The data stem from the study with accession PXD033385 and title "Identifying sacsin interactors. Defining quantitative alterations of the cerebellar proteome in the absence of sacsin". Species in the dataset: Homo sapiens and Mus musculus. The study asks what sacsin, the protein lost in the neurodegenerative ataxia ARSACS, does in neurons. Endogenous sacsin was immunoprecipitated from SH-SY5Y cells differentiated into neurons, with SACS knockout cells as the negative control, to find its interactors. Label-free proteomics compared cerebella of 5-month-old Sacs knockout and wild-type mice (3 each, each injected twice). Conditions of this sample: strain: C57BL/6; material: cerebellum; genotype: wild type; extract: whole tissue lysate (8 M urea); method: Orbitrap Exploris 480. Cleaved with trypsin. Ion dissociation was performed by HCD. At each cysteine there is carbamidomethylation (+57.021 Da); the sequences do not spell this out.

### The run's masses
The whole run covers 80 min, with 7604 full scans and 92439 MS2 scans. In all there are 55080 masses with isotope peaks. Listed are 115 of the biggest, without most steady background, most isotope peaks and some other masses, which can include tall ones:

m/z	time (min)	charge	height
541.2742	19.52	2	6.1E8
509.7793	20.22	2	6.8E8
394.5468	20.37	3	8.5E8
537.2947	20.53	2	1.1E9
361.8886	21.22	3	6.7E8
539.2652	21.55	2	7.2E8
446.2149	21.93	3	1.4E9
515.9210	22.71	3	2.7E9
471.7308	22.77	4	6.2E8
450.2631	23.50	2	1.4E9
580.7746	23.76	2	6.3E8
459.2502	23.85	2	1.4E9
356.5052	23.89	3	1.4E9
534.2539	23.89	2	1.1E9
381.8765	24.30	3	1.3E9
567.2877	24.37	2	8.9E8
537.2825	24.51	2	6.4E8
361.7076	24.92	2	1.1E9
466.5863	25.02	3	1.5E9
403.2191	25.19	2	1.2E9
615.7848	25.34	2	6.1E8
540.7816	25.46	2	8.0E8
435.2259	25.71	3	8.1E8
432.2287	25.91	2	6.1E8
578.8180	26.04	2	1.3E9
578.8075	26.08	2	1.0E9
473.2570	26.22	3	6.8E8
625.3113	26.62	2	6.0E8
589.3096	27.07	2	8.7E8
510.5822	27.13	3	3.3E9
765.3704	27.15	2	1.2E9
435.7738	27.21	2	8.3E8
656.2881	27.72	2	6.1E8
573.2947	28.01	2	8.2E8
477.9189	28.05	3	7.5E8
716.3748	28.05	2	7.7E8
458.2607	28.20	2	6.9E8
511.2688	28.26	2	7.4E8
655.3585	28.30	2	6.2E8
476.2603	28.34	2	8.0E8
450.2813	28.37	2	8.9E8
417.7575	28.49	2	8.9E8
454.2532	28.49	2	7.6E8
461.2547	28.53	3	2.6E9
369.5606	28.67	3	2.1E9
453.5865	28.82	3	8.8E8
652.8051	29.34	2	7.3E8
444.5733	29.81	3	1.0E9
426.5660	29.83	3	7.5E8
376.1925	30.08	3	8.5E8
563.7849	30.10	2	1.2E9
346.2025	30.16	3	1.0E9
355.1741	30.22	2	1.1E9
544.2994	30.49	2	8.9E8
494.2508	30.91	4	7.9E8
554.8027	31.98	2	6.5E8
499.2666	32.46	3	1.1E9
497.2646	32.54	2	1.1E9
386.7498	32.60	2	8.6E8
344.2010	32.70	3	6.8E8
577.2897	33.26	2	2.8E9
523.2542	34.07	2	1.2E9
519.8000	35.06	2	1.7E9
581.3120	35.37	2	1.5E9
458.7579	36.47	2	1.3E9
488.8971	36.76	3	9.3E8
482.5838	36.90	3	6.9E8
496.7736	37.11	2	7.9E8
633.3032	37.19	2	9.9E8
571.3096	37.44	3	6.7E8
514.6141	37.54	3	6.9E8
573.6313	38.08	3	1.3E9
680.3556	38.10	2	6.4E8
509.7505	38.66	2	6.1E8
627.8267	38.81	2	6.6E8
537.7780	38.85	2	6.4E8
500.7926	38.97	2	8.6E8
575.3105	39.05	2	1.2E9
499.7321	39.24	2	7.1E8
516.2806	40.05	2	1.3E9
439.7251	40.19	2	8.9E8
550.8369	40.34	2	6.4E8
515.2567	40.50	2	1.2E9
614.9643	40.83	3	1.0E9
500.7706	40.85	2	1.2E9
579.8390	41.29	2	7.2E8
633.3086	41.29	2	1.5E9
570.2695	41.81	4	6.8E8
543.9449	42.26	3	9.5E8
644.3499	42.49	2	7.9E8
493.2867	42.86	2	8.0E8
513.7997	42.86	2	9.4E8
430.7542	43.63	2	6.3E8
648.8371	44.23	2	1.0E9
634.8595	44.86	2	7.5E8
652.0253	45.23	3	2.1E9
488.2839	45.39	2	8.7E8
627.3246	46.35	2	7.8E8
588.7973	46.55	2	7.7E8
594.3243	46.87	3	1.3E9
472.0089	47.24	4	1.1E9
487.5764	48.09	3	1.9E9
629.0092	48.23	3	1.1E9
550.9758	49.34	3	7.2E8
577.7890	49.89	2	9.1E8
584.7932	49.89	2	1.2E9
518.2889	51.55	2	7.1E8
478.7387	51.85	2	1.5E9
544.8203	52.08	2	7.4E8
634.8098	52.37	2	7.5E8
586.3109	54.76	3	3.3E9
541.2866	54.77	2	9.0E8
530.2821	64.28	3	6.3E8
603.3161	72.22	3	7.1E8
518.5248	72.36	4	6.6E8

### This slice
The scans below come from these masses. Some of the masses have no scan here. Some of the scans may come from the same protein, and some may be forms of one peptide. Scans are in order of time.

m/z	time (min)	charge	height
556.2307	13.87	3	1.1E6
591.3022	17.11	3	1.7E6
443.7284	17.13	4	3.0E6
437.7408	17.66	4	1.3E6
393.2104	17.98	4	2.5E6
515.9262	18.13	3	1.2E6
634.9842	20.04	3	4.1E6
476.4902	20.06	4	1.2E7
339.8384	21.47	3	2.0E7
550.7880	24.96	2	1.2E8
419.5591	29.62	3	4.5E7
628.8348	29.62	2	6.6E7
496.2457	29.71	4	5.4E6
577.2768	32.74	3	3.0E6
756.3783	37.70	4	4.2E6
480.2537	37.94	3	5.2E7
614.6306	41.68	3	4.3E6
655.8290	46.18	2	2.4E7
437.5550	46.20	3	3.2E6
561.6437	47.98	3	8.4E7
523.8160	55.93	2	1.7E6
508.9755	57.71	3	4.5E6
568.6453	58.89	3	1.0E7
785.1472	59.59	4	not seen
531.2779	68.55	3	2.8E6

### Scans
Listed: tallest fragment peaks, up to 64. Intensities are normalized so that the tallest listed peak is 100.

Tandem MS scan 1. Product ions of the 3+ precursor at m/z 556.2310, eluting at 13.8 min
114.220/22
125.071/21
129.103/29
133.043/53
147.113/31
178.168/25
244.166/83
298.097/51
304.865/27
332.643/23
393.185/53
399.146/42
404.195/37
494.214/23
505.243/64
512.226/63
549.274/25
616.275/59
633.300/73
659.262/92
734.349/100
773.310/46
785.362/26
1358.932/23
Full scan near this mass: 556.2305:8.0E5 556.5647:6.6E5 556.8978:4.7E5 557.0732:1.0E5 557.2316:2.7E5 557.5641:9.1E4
Suggested sequence: CHTIM[+15.9949]NCTQTCPK, high
Ions assigned:
mz,ion
147.113,y1
244.166,y2
404.195,y3
505.243,y4
633.300,y5
734.349,y6
298.097,b2
399.146,b3
512.226,b4
659.262,b5
773.310,b6
129.103,y1-H2O
616.275,y5-NH3
494.214,b4-H2O
133.043,a1

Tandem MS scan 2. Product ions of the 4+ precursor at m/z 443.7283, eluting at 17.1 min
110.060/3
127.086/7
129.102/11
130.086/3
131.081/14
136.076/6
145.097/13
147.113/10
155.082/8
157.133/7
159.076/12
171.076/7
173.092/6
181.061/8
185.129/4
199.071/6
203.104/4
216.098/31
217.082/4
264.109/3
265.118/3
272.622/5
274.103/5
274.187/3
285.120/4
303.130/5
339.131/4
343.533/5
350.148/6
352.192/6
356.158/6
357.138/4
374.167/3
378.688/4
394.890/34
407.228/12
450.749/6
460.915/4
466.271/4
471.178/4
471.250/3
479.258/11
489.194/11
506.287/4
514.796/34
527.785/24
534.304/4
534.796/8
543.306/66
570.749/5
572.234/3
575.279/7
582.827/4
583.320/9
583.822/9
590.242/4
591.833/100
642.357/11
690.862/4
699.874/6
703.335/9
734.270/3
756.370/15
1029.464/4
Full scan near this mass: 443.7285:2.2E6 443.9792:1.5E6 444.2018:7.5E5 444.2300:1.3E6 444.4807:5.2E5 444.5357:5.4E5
Suggested sequence: SQSADTPGPTERERLK, high
Ions assigned:
mz,ion
147.113,y1
466.271,y7(2+)
514.796,y8(2+)
343.533,y8(3+)
543.306,y9(2+)
591.833,y10(2+)
394.890,y10(3+)
642.357,y11(2+)
699.874,y12(2+)
216.098,b2
303.130,b3
374.167,b4
489.194,b5
590.242,b6
129.102,y1-H2O
130.086,y1-NH3
506.287,y8-NH3(2+)
534.304,y9-H2O(2+)
534.796,y9-NH3(2+)
582.827,y10-H2O(2+)
583.320,y10-NH3(2+)
690.862,y12-H2O(2+)
199.071,b2-NH3
285.120,b3-H2O
356.158,b4-H2O
357.138,b4-NH3
572.234,b6-H2O
127.086,internal PG-CO
131.081,internal SA-CO
155.082,internal PG
159.076,internal SA
217.082,internal DT
274.103,internal SAD
583.822,y10-NH3(2+) M+1

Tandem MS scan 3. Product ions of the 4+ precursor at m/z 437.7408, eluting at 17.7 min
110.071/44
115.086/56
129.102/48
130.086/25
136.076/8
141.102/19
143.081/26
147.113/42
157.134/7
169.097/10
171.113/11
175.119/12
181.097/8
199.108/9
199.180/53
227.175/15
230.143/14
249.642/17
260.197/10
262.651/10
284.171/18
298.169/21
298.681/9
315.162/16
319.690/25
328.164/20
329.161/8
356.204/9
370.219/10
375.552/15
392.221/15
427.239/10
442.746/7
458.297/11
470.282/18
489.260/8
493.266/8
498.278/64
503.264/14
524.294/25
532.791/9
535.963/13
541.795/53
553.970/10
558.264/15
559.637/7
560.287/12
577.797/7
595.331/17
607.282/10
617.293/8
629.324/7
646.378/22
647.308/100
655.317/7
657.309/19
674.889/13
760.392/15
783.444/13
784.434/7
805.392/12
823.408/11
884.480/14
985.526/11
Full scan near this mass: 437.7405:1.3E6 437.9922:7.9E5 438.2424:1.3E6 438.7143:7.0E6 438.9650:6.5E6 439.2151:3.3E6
Suggested sequence: AAARQPAPTTHSTPTIK, high
Ions assigned:
mz,ion
147.113,y1
260.197,y2
458.297,y4
646.378,y6
783.444,y7
392.221,y7(2+)
884.480,y8
442.746,y8(2+)
985.526,y9
493.266,y9(2+)
541.795,y10(2+)
535.963,y15(3+)
559.637,y16(3+)
143.081,b2
370.219,b4
498.278,b5
249.642,b5(2+)
595.331,b6
298.169,b6(2+)
129.102,y1-H2O
130.086,y1-NH3
532.791,y10-H2O(2+)
115.086,a2
470.282,a5
141.102,internal PA-CO
169.097,internal PA
171.113,internal PT-CO
181.097,internal PT-H2O
199.108,internal PT
356.204,internal ARQ
427.239,internal AARQ
110.071,imm. H

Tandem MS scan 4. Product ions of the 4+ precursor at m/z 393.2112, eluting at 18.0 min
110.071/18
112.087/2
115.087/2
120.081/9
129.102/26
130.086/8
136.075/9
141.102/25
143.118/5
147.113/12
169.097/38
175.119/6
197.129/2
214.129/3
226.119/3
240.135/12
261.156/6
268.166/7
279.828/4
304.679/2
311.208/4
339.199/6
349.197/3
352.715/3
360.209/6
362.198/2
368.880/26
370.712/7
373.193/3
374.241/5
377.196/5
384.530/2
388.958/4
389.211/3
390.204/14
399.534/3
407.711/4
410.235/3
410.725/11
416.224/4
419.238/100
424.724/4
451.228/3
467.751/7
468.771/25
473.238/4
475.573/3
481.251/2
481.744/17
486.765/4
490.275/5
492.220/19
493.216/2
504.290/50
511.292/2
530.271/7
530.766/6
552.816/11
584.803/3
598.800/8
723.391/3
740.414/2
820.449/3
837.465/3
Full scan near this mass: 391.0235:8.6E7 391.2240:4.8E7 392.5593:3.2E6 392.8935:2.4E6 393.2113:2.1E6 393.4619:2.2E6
Suggested sequence: RGYDVTRNPHLNK, high
Ions assigned:
mz,ion
147.113,y1
261.156,y2
374.241,y3
511.292,y4
304.679,y5(2+)
490.275,y8(2+)
360.209,y9(3+)
214.129,b2
377.196,b3
492.220,b4
424.724,b7(2+)
481.744,b8(2+)
530.271,b9(2+)
598.800,b10(2+)
399.534,b10(3+)
129.102,y1-H2O
130.086,y1-NH3
349.197,a3
388.958,precursor-NH3(4+)
110.071,imm. H
112.087,imm. R-NH3
136.075,imm. Y
389.211,precursor-NH3(4+) M+1
Another precursor seems to contribute: APAVPPARPGSR/3 at m/z 392.56, with b2 169.097, y1 175.119, b3 240.135, y4 416.224, y7 740.414, y8 837.465

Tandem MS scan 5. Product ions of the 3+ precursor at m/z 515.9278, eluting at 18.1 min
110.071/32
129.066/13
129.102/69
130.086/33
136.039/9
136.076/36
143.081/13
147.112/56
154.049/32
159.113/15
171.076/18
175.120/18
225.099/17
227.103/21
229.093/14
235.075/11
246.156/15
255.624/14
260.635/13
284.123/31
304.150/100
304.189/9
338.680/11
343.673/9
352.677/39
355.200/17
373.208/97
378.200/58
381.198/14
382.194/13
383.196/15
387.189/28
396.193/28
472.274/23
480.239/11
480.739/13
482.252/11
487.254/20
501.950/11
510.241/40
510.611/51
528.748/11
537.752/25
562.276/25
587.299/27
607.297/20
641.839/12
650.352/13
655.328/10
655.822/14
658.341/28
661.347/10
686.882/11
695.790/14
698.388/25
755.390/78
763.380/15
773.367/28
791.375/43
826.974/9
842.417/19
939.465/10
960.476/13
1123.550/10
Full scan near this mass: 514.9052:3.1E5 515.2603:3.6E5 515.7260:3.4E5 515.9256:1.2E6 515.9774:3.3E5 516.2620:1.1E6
Suggested sequence: SHREPPSPADVPEK, high
Ions assigned:
mz,ion
147.112,y1
373.208,y3
472.274,y4
587.299,y5
658.341,y6
755.390,y7
378.200,y7(2+)
842.417,y8
939.465,y9
661.347,y12(2+)
225.099,b2
381.198,b3
510.241,b4
255.624,b4(2+)
607.297,b5
304.150,b5(2+)
352.677,b6(2+)
791.375,b7
396.193,b7(2+)
480.239,b9(2+)
537.752,b10(2+)
129.102,y1-H2O
130.086,y1-NH3
355.200,y3-H2O
343.673,b6-H2O(2+)
773.367,b7-H2O
387.189,b7-H2O(2+)
528.748,b10-H2O(2+)
763.380,a7
227.103,internal EP
284.123,internal PAD
110.071,imm. H

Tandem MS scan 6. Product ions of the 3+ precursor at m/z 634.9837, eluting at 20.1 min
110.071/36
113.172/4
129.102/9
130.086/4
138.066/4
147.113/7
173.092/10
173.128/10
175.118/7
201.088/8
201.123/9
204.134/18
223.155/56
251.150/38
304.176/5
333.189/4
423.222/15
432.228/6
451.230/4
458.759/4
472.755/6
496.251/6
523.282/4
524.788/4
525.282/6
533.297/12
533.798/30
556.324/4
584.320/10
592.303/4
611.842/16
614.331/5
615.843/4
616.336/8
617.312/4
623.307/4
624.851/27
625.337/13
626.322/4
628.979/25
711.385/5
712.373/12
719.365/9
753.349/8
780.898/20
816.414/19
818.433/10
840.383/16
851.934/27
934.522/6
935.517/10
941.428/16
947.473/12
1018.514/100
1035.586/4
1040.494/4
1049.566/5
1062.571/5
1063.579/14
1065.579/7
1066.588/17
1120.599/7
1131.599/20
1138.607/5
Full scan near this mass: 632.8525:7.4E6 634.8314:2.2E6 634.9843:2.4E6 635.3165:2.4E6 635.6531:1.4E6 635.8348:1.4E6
Suggested sequence: EAAAHRVQVTSQEYSAR, high
Ions assigned:
mz,ion
175.118,y1
333.189,y3
496.251,y4
753.349,y6
840.383,y7
941.428,y8
1040.494,y9
712.373,y12(2+)
780.898,y13(2+)
816.414,y14(2+)
851.934,y15(2+)
201.088,b2
432.228,b8(2+)
1063.579,b10
423.222,b8-H2O(2+)
472.755,b9-H2O(2+)
523.282,b10-H2O(2+)
173.092,a2
628.979,precursor-H2O(3+)
110.071,imm. H
Another precursor seems to contribute: HIAEVSQEVTR/2 at m/z 634.83, with b2 251.150, b4 451.230, y6 719.365, y7 818.433, y8 947.473, y9 1018.514, y10 1131.599

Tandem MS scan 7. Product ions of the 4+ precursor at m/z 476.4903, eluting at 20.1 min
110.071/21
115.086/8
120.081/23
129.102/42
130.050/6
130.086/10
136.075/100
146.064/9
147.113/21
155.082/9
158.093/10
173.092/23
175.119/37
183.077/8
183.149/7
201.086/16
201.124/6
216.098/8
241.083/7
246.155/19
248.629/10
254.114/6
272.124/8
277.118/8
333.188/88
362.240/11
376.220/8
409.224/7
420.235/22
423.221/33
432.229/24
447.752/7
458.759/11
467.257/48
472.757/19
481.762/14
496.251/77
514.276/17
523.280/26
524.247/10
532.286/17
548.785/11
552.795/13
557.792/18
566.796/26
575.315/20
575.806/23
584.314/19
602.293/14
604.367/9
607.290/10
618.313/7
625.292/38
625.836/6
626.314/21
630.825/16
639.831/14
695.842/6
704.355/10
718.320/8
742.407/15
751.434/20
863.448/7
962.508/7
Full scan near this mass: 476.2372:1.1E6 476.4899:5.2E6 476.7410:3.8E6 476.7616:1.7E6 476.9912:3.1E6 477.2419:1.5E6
Same neutral mass as scan 6, in a different charge state and at about the same time. The peaks in common include scan 6's b2, b8(2+), y1, y3 and y4.
Suggested sequence: EAAAHRVQVTSQEYSAR, high
Ions assigned:
mz,ion
175.119,y1
246.155,y2
333.188,y3
496.251,y4
248.629,y4(2+)
625.292,y5
201.086,b2
272.124,b3
863.448,b8
432.229,b8(2+)
962.508,b9
481.762,b9(2+)
532.286,b10(2+)
575.806,b11(2+)
639.831,b12(2+)
704.355,b13(2+)
158.093,y1-NH3
183.077,b2-H2O
254.114,b3-H2O
618.313,b6-H2O
423.221,b8-H2O(2+)
472.757,b9-H2O(2+)
523.280,b10-H2O(2+)
566.796,b11-H2O(2+)
630.825,b12-H2O(2+)
695.842,b13-NH3(2+)
173.092,a2
201.124,internal VT
216.098,internal SQ
110.071,imm. H
136.075,imm. Y

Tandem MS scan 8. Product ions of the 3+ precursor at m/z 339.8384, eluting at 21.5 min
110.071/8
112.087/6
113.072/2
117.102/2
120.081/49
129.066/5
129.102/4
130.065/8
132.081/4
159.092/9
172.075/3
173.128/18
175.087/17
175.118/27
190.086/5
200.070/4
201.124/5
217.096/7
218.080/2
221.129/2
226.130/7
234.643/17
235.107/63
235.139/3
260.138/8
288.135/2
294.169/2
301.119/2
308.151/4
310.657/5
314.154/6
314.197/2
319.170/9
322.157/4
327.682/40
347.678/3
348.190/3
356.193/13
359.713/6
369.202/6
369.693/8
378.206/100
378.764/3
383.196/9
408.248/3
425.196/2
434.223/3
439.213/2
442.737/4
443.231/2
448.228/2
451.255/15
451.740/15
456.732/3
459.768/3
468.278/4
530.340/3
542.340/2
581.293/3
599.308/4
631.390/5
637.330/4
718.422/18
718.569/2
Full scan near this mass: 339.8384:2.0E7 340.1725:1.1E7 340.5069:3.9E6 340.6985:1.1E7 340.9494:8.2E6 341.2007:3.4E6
Suggested sequence: DFTWHRR, high
Ions assigned:
mz,ion
175.118,y1
468.278,y3
234.643,y3(2+)
327.682,y4(2+)
378.206,y5(2+)
451.740,y6(2+)
451.255,y3-NH3
226.130,y3-NH3(2+)
637.330,y4-NH3
319.170,y4-NH3(2+)
369.202,y5-H2O(2+)
369.693,y5-NH3(2+)
442.737,y6-H2O(2+)
443.231,y6-NH3(2+)
235.107,a2
260.138,internal TW-CO
288.135,internal TW
294.169,internal HR
581.293,internal TWHR
110.071,imm. H
112.087,imm. R-NH3
120.081,imm. F
159.092,imm. W

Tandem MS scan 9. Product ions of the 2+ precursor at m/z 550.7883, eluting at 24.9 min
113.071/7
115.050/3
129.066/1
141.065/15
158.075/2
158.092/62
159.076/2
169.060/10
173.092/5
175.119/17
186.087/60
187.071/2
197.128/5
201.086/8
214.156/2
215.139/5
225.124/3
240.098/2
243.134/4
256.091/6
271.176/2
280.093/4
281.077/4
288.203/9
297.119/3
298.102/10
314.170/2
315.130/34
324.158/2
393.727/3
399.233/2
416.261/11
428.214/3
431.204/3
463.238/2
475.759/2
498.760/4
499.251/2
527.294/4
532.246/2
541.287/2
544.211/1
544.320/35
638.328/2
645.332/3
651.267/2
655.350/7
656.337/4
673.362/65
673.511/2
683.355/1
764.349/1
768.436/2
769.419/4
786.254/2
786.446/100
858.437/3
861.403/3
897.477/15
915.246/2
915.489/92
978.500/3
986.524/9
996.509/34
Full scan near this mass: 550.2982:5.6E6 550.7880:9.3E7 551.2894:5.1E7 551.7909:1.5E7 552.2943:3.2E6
Suggested sequence: NAELEQQLR, high
Ions assigned:
mz,ion
175.119,y1
288.203,y2
416.261,y3
544.320,y4
673.362,y5
786.446,y6
393.727,y6(2+)
915.489,y7
986.524,y8
186.087,b2
315.130,b3
428.214,b4
271.176,y2-NH3
399.233,y3-NH3
527.294,y4-NH3
655.350,y5-H2O
656.337,y5-NH3
768.436,y6-H2O
769.419,y6-NH3
897.477,y7-H2O
169.060,b2-NH3
297.119,b3-H2O
298.102,b3-NH3
158.092,a2
173.092,internal AE-CO
201.086,internal AE
215.139,internal EL-CO
225.124,internal EL-H2O
243.134,internal EL
314.170,internal AEL
499.251,internal LEQQ

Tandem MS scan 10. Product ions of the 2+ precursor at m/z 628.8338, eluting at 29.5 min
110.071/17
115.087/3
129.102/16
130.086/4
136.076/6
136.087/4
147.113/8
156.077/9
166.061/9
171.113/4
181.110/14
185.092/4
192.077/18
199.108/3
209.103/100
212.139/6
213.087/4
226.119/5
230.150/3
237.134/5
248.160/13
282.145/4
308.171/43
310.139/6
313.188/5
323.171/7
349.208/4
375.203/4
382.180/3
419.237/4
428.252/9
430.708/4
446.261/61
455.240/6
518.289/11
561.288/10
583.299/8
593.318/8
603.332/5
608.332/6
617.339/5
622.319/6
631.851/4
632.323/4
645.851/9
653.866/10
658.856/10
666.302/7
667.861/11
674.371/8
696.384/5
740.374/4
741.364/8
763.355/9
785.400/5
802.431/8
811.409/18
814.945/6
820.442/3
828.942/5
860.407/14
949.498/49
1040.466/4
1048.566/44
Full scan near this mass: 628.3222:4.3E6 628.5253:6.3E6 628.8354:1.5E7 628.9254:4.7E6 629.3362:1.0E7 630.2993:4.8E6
Suggested sequence: AHVFQIDPTTK, high
Ions assigned:
mz,ion
147.113,y1
248.160,y2
349.208,y3
446.261,y4
561.288,y5
674.371,y6
802.431,y7
949.498,y8
1048.566,y9
593.318,y10(2+)
209.103,b2
308.171,b3
455.240,b4
583.299,b5
696.384,b6
811.409,b7
129.102,y1-H2O
130.086,y1-NH3
230.150,y2-H2O
428.252,y4-H2O
785.400,y7-NH3
181.110,a2
171.113,internal PT-CO
185.092,internal DP-CO
199.108,internal PT
213.087,internal DP
237.134,internal HV
375.203,internal VFQ
110.071,imm. H

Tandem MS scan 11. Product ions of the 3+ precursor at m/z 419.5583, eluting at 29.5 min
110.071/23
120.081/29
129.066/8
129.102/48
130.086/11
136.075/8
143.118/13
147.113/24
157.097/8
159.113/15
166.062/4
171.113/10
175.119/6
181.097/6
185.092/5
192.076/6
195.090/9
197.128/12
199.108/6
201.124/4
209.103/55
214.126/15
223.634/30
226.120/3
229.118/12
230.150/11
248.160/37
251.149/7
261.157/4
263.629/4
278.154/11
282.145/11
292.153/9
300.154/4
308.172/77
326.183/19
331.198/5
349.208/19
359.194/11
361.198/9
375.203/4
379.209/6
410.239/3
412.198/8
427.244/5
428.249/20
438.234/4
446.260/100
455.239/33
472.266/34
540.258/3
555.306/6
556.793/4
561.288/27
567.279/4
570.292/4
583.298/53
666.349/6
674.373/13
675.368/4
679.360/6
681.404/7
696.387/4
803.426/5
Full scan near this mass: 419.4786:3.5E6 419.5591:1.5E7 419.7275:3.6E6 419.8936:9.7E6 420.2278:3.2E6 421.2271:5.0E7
Same neutral mass as scan 10, in a different charge state and at about the same time. The peaks in common include that scan's b5, b6, y1, y2, y3, y4, y5 and y6.
Suggested sequence: AHVFQIDPTTK, high
Ions assigned:
mz,ion
147.113,y1
248.160,y2
349.208,y3
446.260,y4
223.634,y4(2+)
561.288,y5
674.373,y6
209.103,b2
308.172,b3
455.239,b4
583.298,b5
292.153,b5(2+)
696.387,b6
129.102,y1-H2O
130.086,y1-NH3
230.150,y2-H2O
331.198,y3-H2O
428.249,y4-H2O
679.360,b6-NH3
427.244,a4
555.306,a5
171.113,internal PT-CO
181.097,internal PT-H2O
199.108,internal PT
201.124,internal ID-CO
229.118,internal ID
282.145,internal PTT-H2O
300.154,internal PTT
375.203,internal VFQ
110.071,imm. H
120.081,imm. F

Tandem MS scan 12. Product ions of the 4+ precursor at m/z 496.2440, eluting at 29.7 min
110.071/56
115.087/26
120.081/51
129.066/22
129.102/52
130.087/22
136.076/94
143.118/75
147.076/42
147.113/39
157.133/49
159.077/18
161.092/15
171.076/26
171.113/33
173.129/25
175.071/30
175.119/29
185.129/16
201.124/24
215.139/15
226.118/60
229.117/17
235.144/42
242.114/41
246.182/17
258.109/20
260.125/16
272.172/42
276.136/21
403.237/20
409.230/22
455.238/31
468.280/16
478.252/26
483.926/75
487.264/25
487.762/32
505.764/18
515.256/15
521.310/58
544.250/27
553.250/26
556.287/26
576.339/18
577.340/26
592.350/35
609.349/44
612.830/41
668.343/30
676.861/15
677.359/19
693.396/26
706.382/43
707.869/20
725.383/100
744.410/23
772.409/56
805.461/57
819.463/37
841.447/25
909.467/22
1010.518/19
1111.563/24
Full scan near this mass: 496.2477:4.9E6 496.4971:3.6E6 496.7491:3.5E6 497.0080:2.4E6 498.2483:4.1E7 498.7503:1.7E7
Suggested sequence: YVHKDETMTPSTAFQVK, fairly high
Ions assigned:
mz,ion
147.113,y1
246.182,y2
521.310,y4
592.350,y5
693.396,y6
553.250,b9(2+)
129.102,y1-H2O
130.087,y1-NH3
544.250,b9-H2O(2+)
235.144,a2
242.114,internal STA-H2O
260.125,internal STA
110.071,imm. H
120.081,imm. F
136.076,imm. Y

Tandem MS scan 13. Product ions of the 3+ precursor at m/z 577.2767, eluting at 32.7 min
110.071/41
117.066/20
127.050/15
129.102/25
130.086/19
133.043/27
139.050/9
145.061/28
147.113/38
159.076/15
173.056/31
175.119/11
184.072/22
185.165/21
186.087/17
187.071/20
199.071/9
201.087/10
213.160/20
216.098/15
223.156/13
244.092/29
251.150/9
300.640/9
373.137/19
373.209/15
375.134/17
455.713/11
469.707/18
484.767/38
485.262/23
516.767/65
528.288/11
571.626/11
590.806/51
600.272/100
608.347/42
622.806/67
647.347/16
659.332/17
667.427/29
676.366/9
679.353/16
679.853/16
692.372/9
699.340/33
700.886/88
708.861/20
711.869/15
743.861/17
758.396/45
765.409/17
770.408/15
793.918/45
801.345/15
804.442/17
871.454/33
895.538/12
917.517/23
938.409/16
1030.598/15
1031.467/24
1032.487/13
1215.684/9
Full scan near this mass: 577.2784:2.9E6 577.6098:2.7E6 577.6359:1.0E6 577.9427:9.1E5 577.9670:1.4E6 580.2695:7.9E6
Suggested sequence: DGAELPDPDRM[+15.9949]VVSGR, very low; DGAELPDP[+15.9949]DRMVVSGR, very low
The fragments leave the site open.
Ions assigned (top candidate):
mz,ion
175.119,y1
516.767,y9(2+)
622.806,y11(2+)
679.353,y12(2+)
743.861,y13(2+)
173.056,b2
244.092,b3
373.137,b4
484.767,y9-CH4SO(2+)
590.806,y11-CH4SO(2+)
647.347,y12-CH4SO(2+)
711.869,y13-CH4SO(2+)
145.061,a2
216.098,a3
679.853,y12(2+) M+1

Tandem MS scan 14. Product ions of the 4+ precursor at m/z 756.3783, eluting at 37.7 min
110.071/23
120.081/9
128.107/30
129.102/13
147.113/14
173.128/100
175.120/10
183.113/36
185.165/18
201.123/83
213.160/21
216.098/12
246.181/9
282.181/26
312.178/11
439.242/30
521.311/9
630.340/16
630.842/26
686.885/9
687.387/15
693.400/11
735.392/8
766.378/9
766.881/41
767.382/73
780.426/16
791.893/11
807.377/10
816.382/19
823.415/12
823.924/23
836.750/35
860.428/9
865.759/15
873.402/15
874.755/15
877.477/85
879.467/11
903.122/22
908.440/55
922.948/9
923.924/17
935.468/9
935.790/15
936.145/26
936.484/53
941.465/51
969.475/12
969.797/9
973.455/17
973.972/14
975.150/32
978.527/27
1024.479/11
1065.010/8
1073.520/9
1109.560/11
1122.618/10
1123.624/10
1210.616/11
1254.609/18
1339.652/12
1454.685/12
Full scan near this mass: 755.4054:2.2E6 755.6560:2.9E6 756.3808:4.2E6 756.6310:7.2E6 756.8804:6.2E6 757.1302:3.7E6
Against scan 12, this peptide measures about 1040.54 Da heavier. Shared peaks include that scan's y1, y2, y4 and y6. Shifted by that mass, divided by the ion's charge: that scan's b9(2+) to 1073.520 (b19(2+) here).
Suggested sequence: VTVTNPDTGRYVHKDETMTPSTAFQVK, high
Ions assigned:
mz,ion
147.113,y1
246.181,y2
521.311,y4
693.400,y6
780.426,y7
877.477,y8
439.242,y8(2+)
978.527,y9
1109.560,y10
1210.616,y11
1339.652,y12
1454.685,y13
791.893,y14(2+)
860.428,y15(2+)
1254.609,y22(2+)
836.750,y22(3+)
874.755,y23(3+)
908.440,y24(3+)
941.465,y25(3+)
975.150,y26(3+)
201.123,b2
1073.520,b19(2+)
129.102,y1-H2O
183.113,b2-H2O
282.181,b3-H2O
1065.010,b19-NH3(2+)
173.128,a2
216.098,internal TN
110.071,imm. H
120.081,imm. F

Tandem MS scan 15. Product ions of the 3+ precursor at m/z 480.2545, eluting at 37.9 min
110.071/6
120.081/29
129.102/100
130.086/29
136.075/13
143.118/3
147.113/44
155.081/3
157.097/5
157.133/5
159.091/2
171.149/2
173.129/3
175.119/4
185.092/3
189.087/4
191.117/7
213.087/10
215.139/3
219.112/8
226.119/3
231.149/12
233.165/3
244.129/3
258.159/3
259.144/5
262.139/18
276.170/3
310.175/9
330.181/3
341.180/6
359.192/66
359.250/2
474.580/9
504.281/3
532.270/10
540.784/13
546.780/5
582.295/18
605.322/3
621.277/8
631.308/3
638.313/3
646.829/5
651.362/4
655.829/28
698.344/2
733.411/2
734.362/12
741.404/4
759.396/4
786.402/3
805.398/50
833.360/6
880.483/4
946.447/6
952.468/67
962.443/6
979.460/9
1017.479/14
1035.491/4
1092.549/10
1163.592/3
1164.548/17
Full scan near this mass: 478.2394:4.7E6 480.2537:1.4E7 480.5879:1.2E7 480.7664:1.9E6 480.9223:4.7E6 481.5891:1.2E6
Suggested sequence: KFAIYRWDPDK, high
Ions assigned:
mz,ion
147.113,y1
262.139,y2
359.192,y3
979.460,y7
1092.549,y8
546.780,y8(2+)
1163.592,y9
582.295,y9(2+)
655.829,y10(2+)
276.170,b2
540.784,b8(2+)
646.829,b10(2+)
129.102,y1-H2O
130.086,y1-NH3
244.129,y2-H2O
341.180,y3-H2O
962.443,y7-NH3
258.159,b2-H2O
259.144,b2-NH3
330.181,b3-NH3
532.270,b8-NH3(2+)
638.313,b10-NH3(2+)
474.580,precursor-NH3(3+)
185.092,internal DP-CO
191.117,internal FA-CO
213.087,internal DP
219.112,internal FA
621.277,internal YRWD
120.081,imm. F
136.075,imm. Y
159.091,imm. W

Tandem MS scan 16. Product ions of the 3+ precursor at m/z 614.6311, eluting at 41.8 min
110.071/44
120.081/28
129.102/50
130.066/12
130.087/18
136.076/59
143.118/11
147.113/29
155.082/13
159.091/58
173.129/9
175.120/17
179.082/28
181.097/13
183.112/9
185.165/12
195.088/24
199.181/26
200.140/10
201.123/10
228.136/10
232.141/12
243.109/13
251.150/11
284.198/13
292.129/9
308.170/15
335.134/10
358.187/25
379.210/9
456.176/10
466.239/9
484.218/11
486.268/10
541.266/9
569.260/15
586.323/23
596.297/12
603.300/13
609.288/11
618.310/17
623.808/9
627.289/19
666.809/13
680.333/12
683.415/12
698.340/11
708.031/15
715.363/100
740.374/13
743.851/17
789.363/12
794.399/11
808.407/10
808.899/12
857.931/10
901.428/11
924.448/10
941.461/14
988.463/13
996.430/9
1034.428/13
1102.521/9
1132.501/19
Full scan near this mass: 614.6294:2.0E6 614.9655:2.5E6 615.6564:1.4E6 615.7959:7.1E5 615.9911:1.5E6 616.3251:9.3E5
Suggested sequence: no confident match

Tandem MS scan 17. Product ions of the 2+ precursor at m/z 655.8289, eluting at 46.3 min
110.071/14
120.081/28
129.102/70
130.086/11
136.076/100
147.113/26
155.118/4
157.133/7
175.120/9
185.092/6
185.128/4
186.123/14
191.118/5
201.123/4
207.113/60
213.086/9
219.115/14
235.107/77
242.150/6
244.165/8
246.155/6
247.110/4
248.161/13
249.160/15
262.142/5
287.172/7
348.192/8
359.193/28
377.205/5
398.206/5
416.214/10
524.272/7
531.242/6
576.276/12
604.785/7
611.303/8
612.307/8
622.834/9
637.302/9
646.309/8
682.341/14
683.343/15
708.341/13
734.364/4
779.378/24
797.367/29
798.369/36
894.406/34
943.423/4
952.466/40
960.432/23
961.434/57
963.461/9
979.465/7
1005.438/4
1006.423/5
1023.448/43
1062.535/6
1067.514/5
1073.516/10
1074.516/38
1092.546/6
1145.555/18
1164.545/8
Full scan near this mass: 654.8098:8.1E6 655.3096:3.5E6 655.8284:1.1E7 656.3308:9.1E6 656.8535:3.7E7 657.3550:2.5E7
Against scan 15, this peptide measures about 128.10 Da lighter. Recurring here: that scan's y1, y2, y3, y7 and y8.
Suggested sequence: FAIYRWDPDK, high
Ions assigned:
mz,ion
147.113,y1
262.142,y2
359.193,y3
979.465,y7
1092.546,y8
219.115,b2
952.466,b7
1164.545,b9
129.102,y1-H2O
130.086,y1-NH3
191.118,a2
120.081,imm. F
136.076,imm. Y
Another precursor seems to contribute: YALYDASFETK/2 at m/z 654.31, with b2 235.107, y2 248.161, b3 348.192, y3 377.205, y4 524.272, y5 611.303, y6 682.341, y7 797.367, y8 960.432, y9 1073.516

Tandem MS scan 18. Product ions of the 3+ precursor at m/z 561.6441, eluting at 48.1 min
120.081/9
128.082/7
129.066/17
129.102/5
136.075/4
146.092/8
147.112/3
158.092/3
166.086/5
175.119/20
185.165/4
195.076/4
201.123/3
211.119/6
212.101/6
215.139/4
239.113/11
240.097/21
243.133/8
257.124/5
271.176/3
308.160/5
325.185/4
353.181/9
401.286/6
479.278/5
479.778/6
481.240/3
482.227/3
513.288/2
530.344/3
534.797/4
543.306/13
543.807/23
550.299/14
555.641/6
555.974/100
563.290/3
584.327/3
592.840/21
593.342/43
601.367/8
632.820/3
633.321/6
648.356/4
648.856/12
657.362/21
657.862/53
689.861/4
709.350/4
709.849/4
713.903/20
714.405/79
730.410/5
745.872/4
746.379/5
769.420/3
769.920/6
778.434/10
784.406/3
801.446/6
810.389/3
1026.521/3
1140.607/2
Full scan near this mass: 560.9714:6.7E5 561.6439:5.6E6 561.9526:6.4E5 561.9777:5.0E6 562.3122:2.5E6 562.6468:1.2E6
Suggested sequence: QQLEVQRAEAELLR, high
Ions assigned:
mz,ion
175.119,y1
401.286,y3
601.367,y5
730.410,y6
801.446,y7
479.278,y8(2+)
543.306,y9(2+)
592.840,y10(2+)
657.362,y11(2+)
713.903,y12(2+)
257.124,b2
158.092,y1-NH3
271.176,y2-NH3
534.797,y9-NH3(2+)
584.327,y10-NH3(2+)
648.356,y11-H2O(2+)
769.420,y13-NH3(2+)
239.113,b2-H2O
240.097,b2-NH3
353.181,b3-NH3
481.240,b4-H2O
482.227,b4-NH3
709.350,b6-NH3
632.820,b11-H2O(2+)
555.641,precursor-H2O(3+)
555.974,precursor-NH3(3+)
215.139,internal LE-CO
243.133,internal LE

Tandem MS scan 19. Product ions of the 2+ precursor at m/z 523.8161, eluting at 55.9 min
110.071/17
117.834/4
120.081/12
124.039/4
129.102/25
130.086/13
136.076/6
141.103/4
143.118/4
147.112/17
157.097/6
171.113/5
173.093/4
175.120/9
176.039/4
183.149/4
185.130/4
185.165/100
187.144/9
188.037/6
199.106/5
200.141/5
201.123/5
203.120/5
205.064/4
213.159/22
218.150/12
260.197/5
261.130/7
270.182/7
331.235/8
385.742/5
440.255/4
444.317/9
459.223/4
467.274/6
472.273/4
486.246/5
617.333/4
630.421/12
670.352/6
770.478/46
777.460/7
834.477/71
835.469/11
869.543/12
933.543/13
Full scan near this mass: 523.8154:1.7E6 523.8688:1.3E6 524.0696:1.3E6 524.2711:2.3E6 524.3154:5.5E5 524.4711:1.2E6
Suggested sequence: LVGM[+15.9949]SVLLAK, high
Ions assigned:
mz,ion
147.112,y1
218.150,y2
331.235,y3
444.317,y4
630.421,y6
777.460,y7
834.477,y8
933.543,y9
467.274,y9(2+)
213.159,b2
270.182,b3
129.102,y1-H2O
130.086,y1-NH3
200.141,y2-H2O
201.123,y2-NH3
770.478,y8-CH4SO
869.543,y9-CH4SO
486.246,b5-H2O
185.165,a2
157.097,internal VG
185.130,internal LA
205.064,internal GM[+15.9949]

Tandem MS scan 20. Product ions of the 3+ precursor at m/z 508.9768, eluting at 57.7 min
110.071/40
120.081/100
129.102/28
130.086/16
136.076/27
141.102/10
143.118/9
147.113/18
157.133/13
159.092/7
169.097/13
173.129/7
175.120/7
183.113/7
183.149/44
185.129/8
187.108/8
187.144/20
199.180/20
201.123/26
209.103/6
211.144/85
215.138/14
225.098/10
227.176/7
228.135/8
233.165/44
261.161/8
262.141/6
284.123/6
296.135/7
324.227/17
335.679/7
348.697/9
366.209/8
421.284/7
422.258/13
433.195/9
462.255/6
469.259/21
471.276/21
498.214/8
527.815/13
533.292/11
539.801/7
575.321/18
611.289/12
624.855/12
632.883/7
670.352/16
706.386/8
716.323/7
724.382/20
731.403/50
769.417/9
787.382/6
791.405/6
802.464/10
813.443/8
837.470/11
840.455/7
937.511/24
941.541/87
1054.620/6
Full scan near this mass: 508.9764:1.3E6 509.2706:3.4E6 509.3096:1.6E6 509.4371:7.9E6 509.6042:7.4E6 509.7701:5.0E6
Suggested sequence: FIPLIPIPERTTK, medium
Ions assigned:
mz,ion
147.113,y1
731.403,y6
366.209,y6(2+)
941.541,y8
471.276,y8(2+)
1054.620,y9
527.815,y9(2+)
632.883,y11(2+)
422.258,y11(3+)
261.161,b2
129.102,y1-H2O
130.086,y1-NH3
233.165,a2
324.227,internal IPL
120.081,imm. F

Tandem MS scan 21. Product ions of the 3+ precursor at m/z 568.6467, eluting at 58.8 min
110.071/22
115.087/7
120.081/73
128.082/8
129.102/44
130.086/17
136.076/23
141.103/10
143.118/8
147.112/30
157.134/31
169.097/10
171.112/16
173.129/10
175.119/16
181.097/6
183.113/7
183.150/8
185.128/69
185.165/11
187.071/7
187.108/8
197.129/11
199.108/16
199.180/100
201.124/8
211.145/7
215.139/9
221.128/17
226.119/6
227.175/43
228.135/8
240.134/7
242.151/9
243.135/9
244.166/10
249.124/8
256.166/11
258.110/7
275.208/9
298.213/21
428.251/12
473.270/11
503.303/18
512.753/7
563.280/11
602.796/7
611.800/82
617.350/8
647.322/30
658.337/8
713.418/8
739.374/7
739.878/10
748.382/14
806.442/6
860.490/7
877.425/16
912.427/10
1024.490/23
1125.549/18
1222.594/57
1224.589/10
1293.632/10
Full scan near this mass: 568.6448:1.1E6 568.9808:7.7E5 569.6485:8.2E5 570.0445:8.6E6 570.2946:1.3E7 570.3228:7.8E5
Suggested sequence: ILALAPTFEMNPMKK, high
Ions assigned:
mz,ion
147.112,y1
275.208,y2
503.303,y4
617.350,y5
748.382,y6
877.425,y7
1024.490,y8
512.753,y8(2+)
1125.549,y9
563.280,y9(2+)
1222.594,y10
611.800,y10(2+)
1293.632,y11
647.322,y11(2+)
739.374,y13(2+)
227.175,b2
298.213,b3
129.102,y1-H2O
130.086,y1-NH3
602.796,y10-H2O(2+)
199.180,a2
141.103,internal AP-CO
157.134,internal LA-CO
169.097,internal AP
171.112,internal PT-CO
181.097,internal PT-H2O
185.128,internal LA
199.108,internal PT
221.128,internal TF-CO
249.124,internal TF
256.166,internal ALA
120.081,imm. F
739.878,y13(2+) M+1

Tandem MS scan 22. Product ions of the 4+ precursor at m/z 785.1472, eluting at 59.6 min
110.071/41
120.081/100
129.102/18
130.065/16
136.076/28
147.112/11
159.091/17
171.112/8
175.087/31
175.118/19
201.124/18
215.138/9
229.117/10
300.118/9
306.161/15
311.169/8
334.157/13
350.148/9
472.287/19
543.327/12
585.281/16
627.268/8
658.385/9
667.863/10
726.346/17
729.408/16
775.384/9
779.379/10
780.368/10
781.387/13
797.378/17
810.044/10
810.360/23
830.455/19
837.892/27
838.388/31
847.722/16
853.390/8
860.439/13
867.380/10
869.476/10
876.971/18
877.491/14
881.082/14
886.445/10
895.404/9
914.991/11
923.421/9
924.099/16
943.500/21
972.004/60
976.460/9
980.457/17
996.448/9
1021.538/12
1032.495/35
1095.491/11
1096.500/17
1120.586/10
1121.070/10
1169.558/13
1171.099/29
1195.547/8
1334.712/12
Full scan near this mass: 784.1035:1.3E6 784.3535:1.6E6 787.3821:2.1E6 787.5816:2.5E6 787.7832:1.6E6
Suggested sequence: TDGAAPNVAPSDVGGGGGTNRELTITWAPLSR, fairly high
Ions assigned:
mz,ion
175.118,y1
472.287,y4
543.327,y5
729.408,y6
830.455,y7
914.991,y17(2+)
943.500,y18(2+)
972.004,y19(2+)
1021.538,y20(2+)
1171.099,y23(2+)
627.268,b7
726.346,b8
797.378,b9
1096.500,b12
1195.547,b13
779.379,b9-H2O
300.118,internal PSD
311.169,internal PNV
159.091,imm. W

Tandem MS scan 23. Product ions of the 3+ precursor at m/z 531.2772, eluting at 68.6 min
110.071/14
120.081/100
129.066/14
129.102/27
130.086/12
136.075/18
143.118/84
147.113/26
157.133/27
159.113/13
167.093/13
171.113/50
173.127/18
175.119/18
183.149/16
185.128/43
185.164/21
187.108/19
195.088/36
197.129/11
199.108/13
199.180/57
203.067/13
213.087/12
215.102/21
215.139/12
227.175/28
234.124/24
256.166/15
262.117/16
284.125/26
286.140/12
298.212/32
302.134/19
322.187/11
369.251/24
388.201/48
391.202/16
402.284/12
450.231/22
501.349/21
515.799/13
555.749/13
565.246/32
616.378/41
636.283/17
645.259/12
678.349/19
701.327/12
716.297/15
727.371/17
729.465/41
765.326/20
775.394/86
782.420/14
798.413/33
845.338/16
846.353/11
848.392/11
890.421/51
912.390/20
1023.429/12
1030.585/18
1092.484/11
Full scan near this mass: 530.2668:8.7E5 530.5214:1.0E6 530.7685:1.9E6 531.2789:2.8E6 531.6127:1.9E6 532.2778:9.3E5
Relative to scan 21, the neutral mass is about 112.11 Da lighter. Recurring here: that scan's b2, b3 and y1. Moved by the same mass, divided by the ion's charge: that scan's y4 to 391.202 (y3 here), y6 to 636.283 (y5 here), y7 to 765.326 (y6 here), y8 to 912.390 (y7 here), y10(2+) to 555.749 (y9(2+) here).
Suggested sequence: ILALAPTFEMNPM[+15.9949]K, fairly high; ILALAPTFEM[+15.9949]NPMK, very low
The fragments leave the site open.
Ions assigned (top candidate):
mz,ion
147.113,y1
391.202,y3
636.283,y5
765.326,y6
912.390,y7
555.749,y9(2+)
227.175,b2
298.212,b3
129.102,y1-H2O
130.086,y1-NH3
701.327,y6-CH4SO
848.392,y7-CH4SO
1092.484,y9-H2O
199.180,a2
256.166,internal ALA
369.251,internal LALA
120.081,imm. F

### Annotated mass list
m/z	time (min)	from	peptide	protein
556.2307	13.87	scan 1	CHTIM[+15.9949]NCTQTCPK	Sdhb
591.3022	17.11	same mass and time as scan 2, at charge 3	SQSADTPGPTERERLK	Homer3
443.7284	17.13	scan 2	SQSADTPGPTERERLK	Homer3
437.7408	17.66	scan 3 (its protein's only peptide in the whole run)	AAARQPAPTTHSTPTIK	Heatr5b (rests on one peptide)
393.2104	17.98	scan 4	RGYDVTRNPHLNK	Me3
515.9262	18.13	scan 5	SHREPPSPADVPEK	Pacs2
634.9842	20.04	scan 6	EAAAHRVQVTSQEYSAR	Cntn1
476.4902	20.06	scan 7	EAAAHRVQVTSQEYSAR	Cntn1
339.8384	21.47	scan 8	DFTWHRR	Cntn1
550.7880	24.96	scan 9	NAELEQQLR	Homer3
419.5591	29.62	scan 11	AHVFQIDPTTK	Homer3
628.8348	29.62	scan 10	AHVFQIDPTTK	Homer3
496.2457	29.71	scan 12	YVHKDETMTPSTAFQVK	Cntn1
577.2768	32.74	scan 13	DGAELPDPDRM[+15.9949]VVSGR (only a guess)	Cadm2, if the peptide is right
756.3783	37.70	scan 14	VTVTNPDTGRYVHKDETMTPSTAFQVK	Cntn1
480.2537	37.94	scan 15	KFAIYRWDPDK	Sdhb
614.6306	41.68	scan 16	unknown	-
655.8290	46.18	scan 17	FAIYRWDPDK	Sdhb
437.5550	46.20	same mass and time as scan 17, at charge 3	FAIYRWDPDK	Sdhb
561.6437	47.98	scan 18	QQLEVQRAEAELLR	Homer3
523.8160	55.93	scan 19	LVGM[+15.9949]SVLLAK	Vps36
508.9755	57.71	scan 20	FIPLIPIPERTTK (uncertain)	Cntn1, if the peptide is right
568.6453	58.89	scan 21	ILALAPTFEMNPMKK	Cntn1
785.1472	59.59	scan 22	TDGAAPNVAPSDVGGGGGTNRELTITWAPLSR	Cntn1
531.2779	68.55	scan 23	ILALAPTFEMNPM[+15.9949]K (site uncertain)	Cntn1

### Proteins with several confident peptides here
- Scans 1, 15 and 17: 3 peptides of Succinate dehydrogenase [ubiquinone] iron-sulfur subunit, mitochondrial (Sdhb, Q9CQA3). These scans cover residues 43-53 and 245-257 of its 282 residues.
- Scans 2, 9, 10, 11 and 18: 4 peptides of Homer protein homolog 3 (Homer3, Q99JP6). These scans cover residues 14-24, 157-172, 215-228 and 299-307 of its 356 residues.
- Scans 6, 7, 8, 12, 14, 21, 22 and 23: 7 peptides of Contactin-1 (Cntn1, P12960). These scans cover residues 21-27, 408-422, 703-734, 759-785 and 853-869 of its 1020 residues. Scan 20 may belong here too.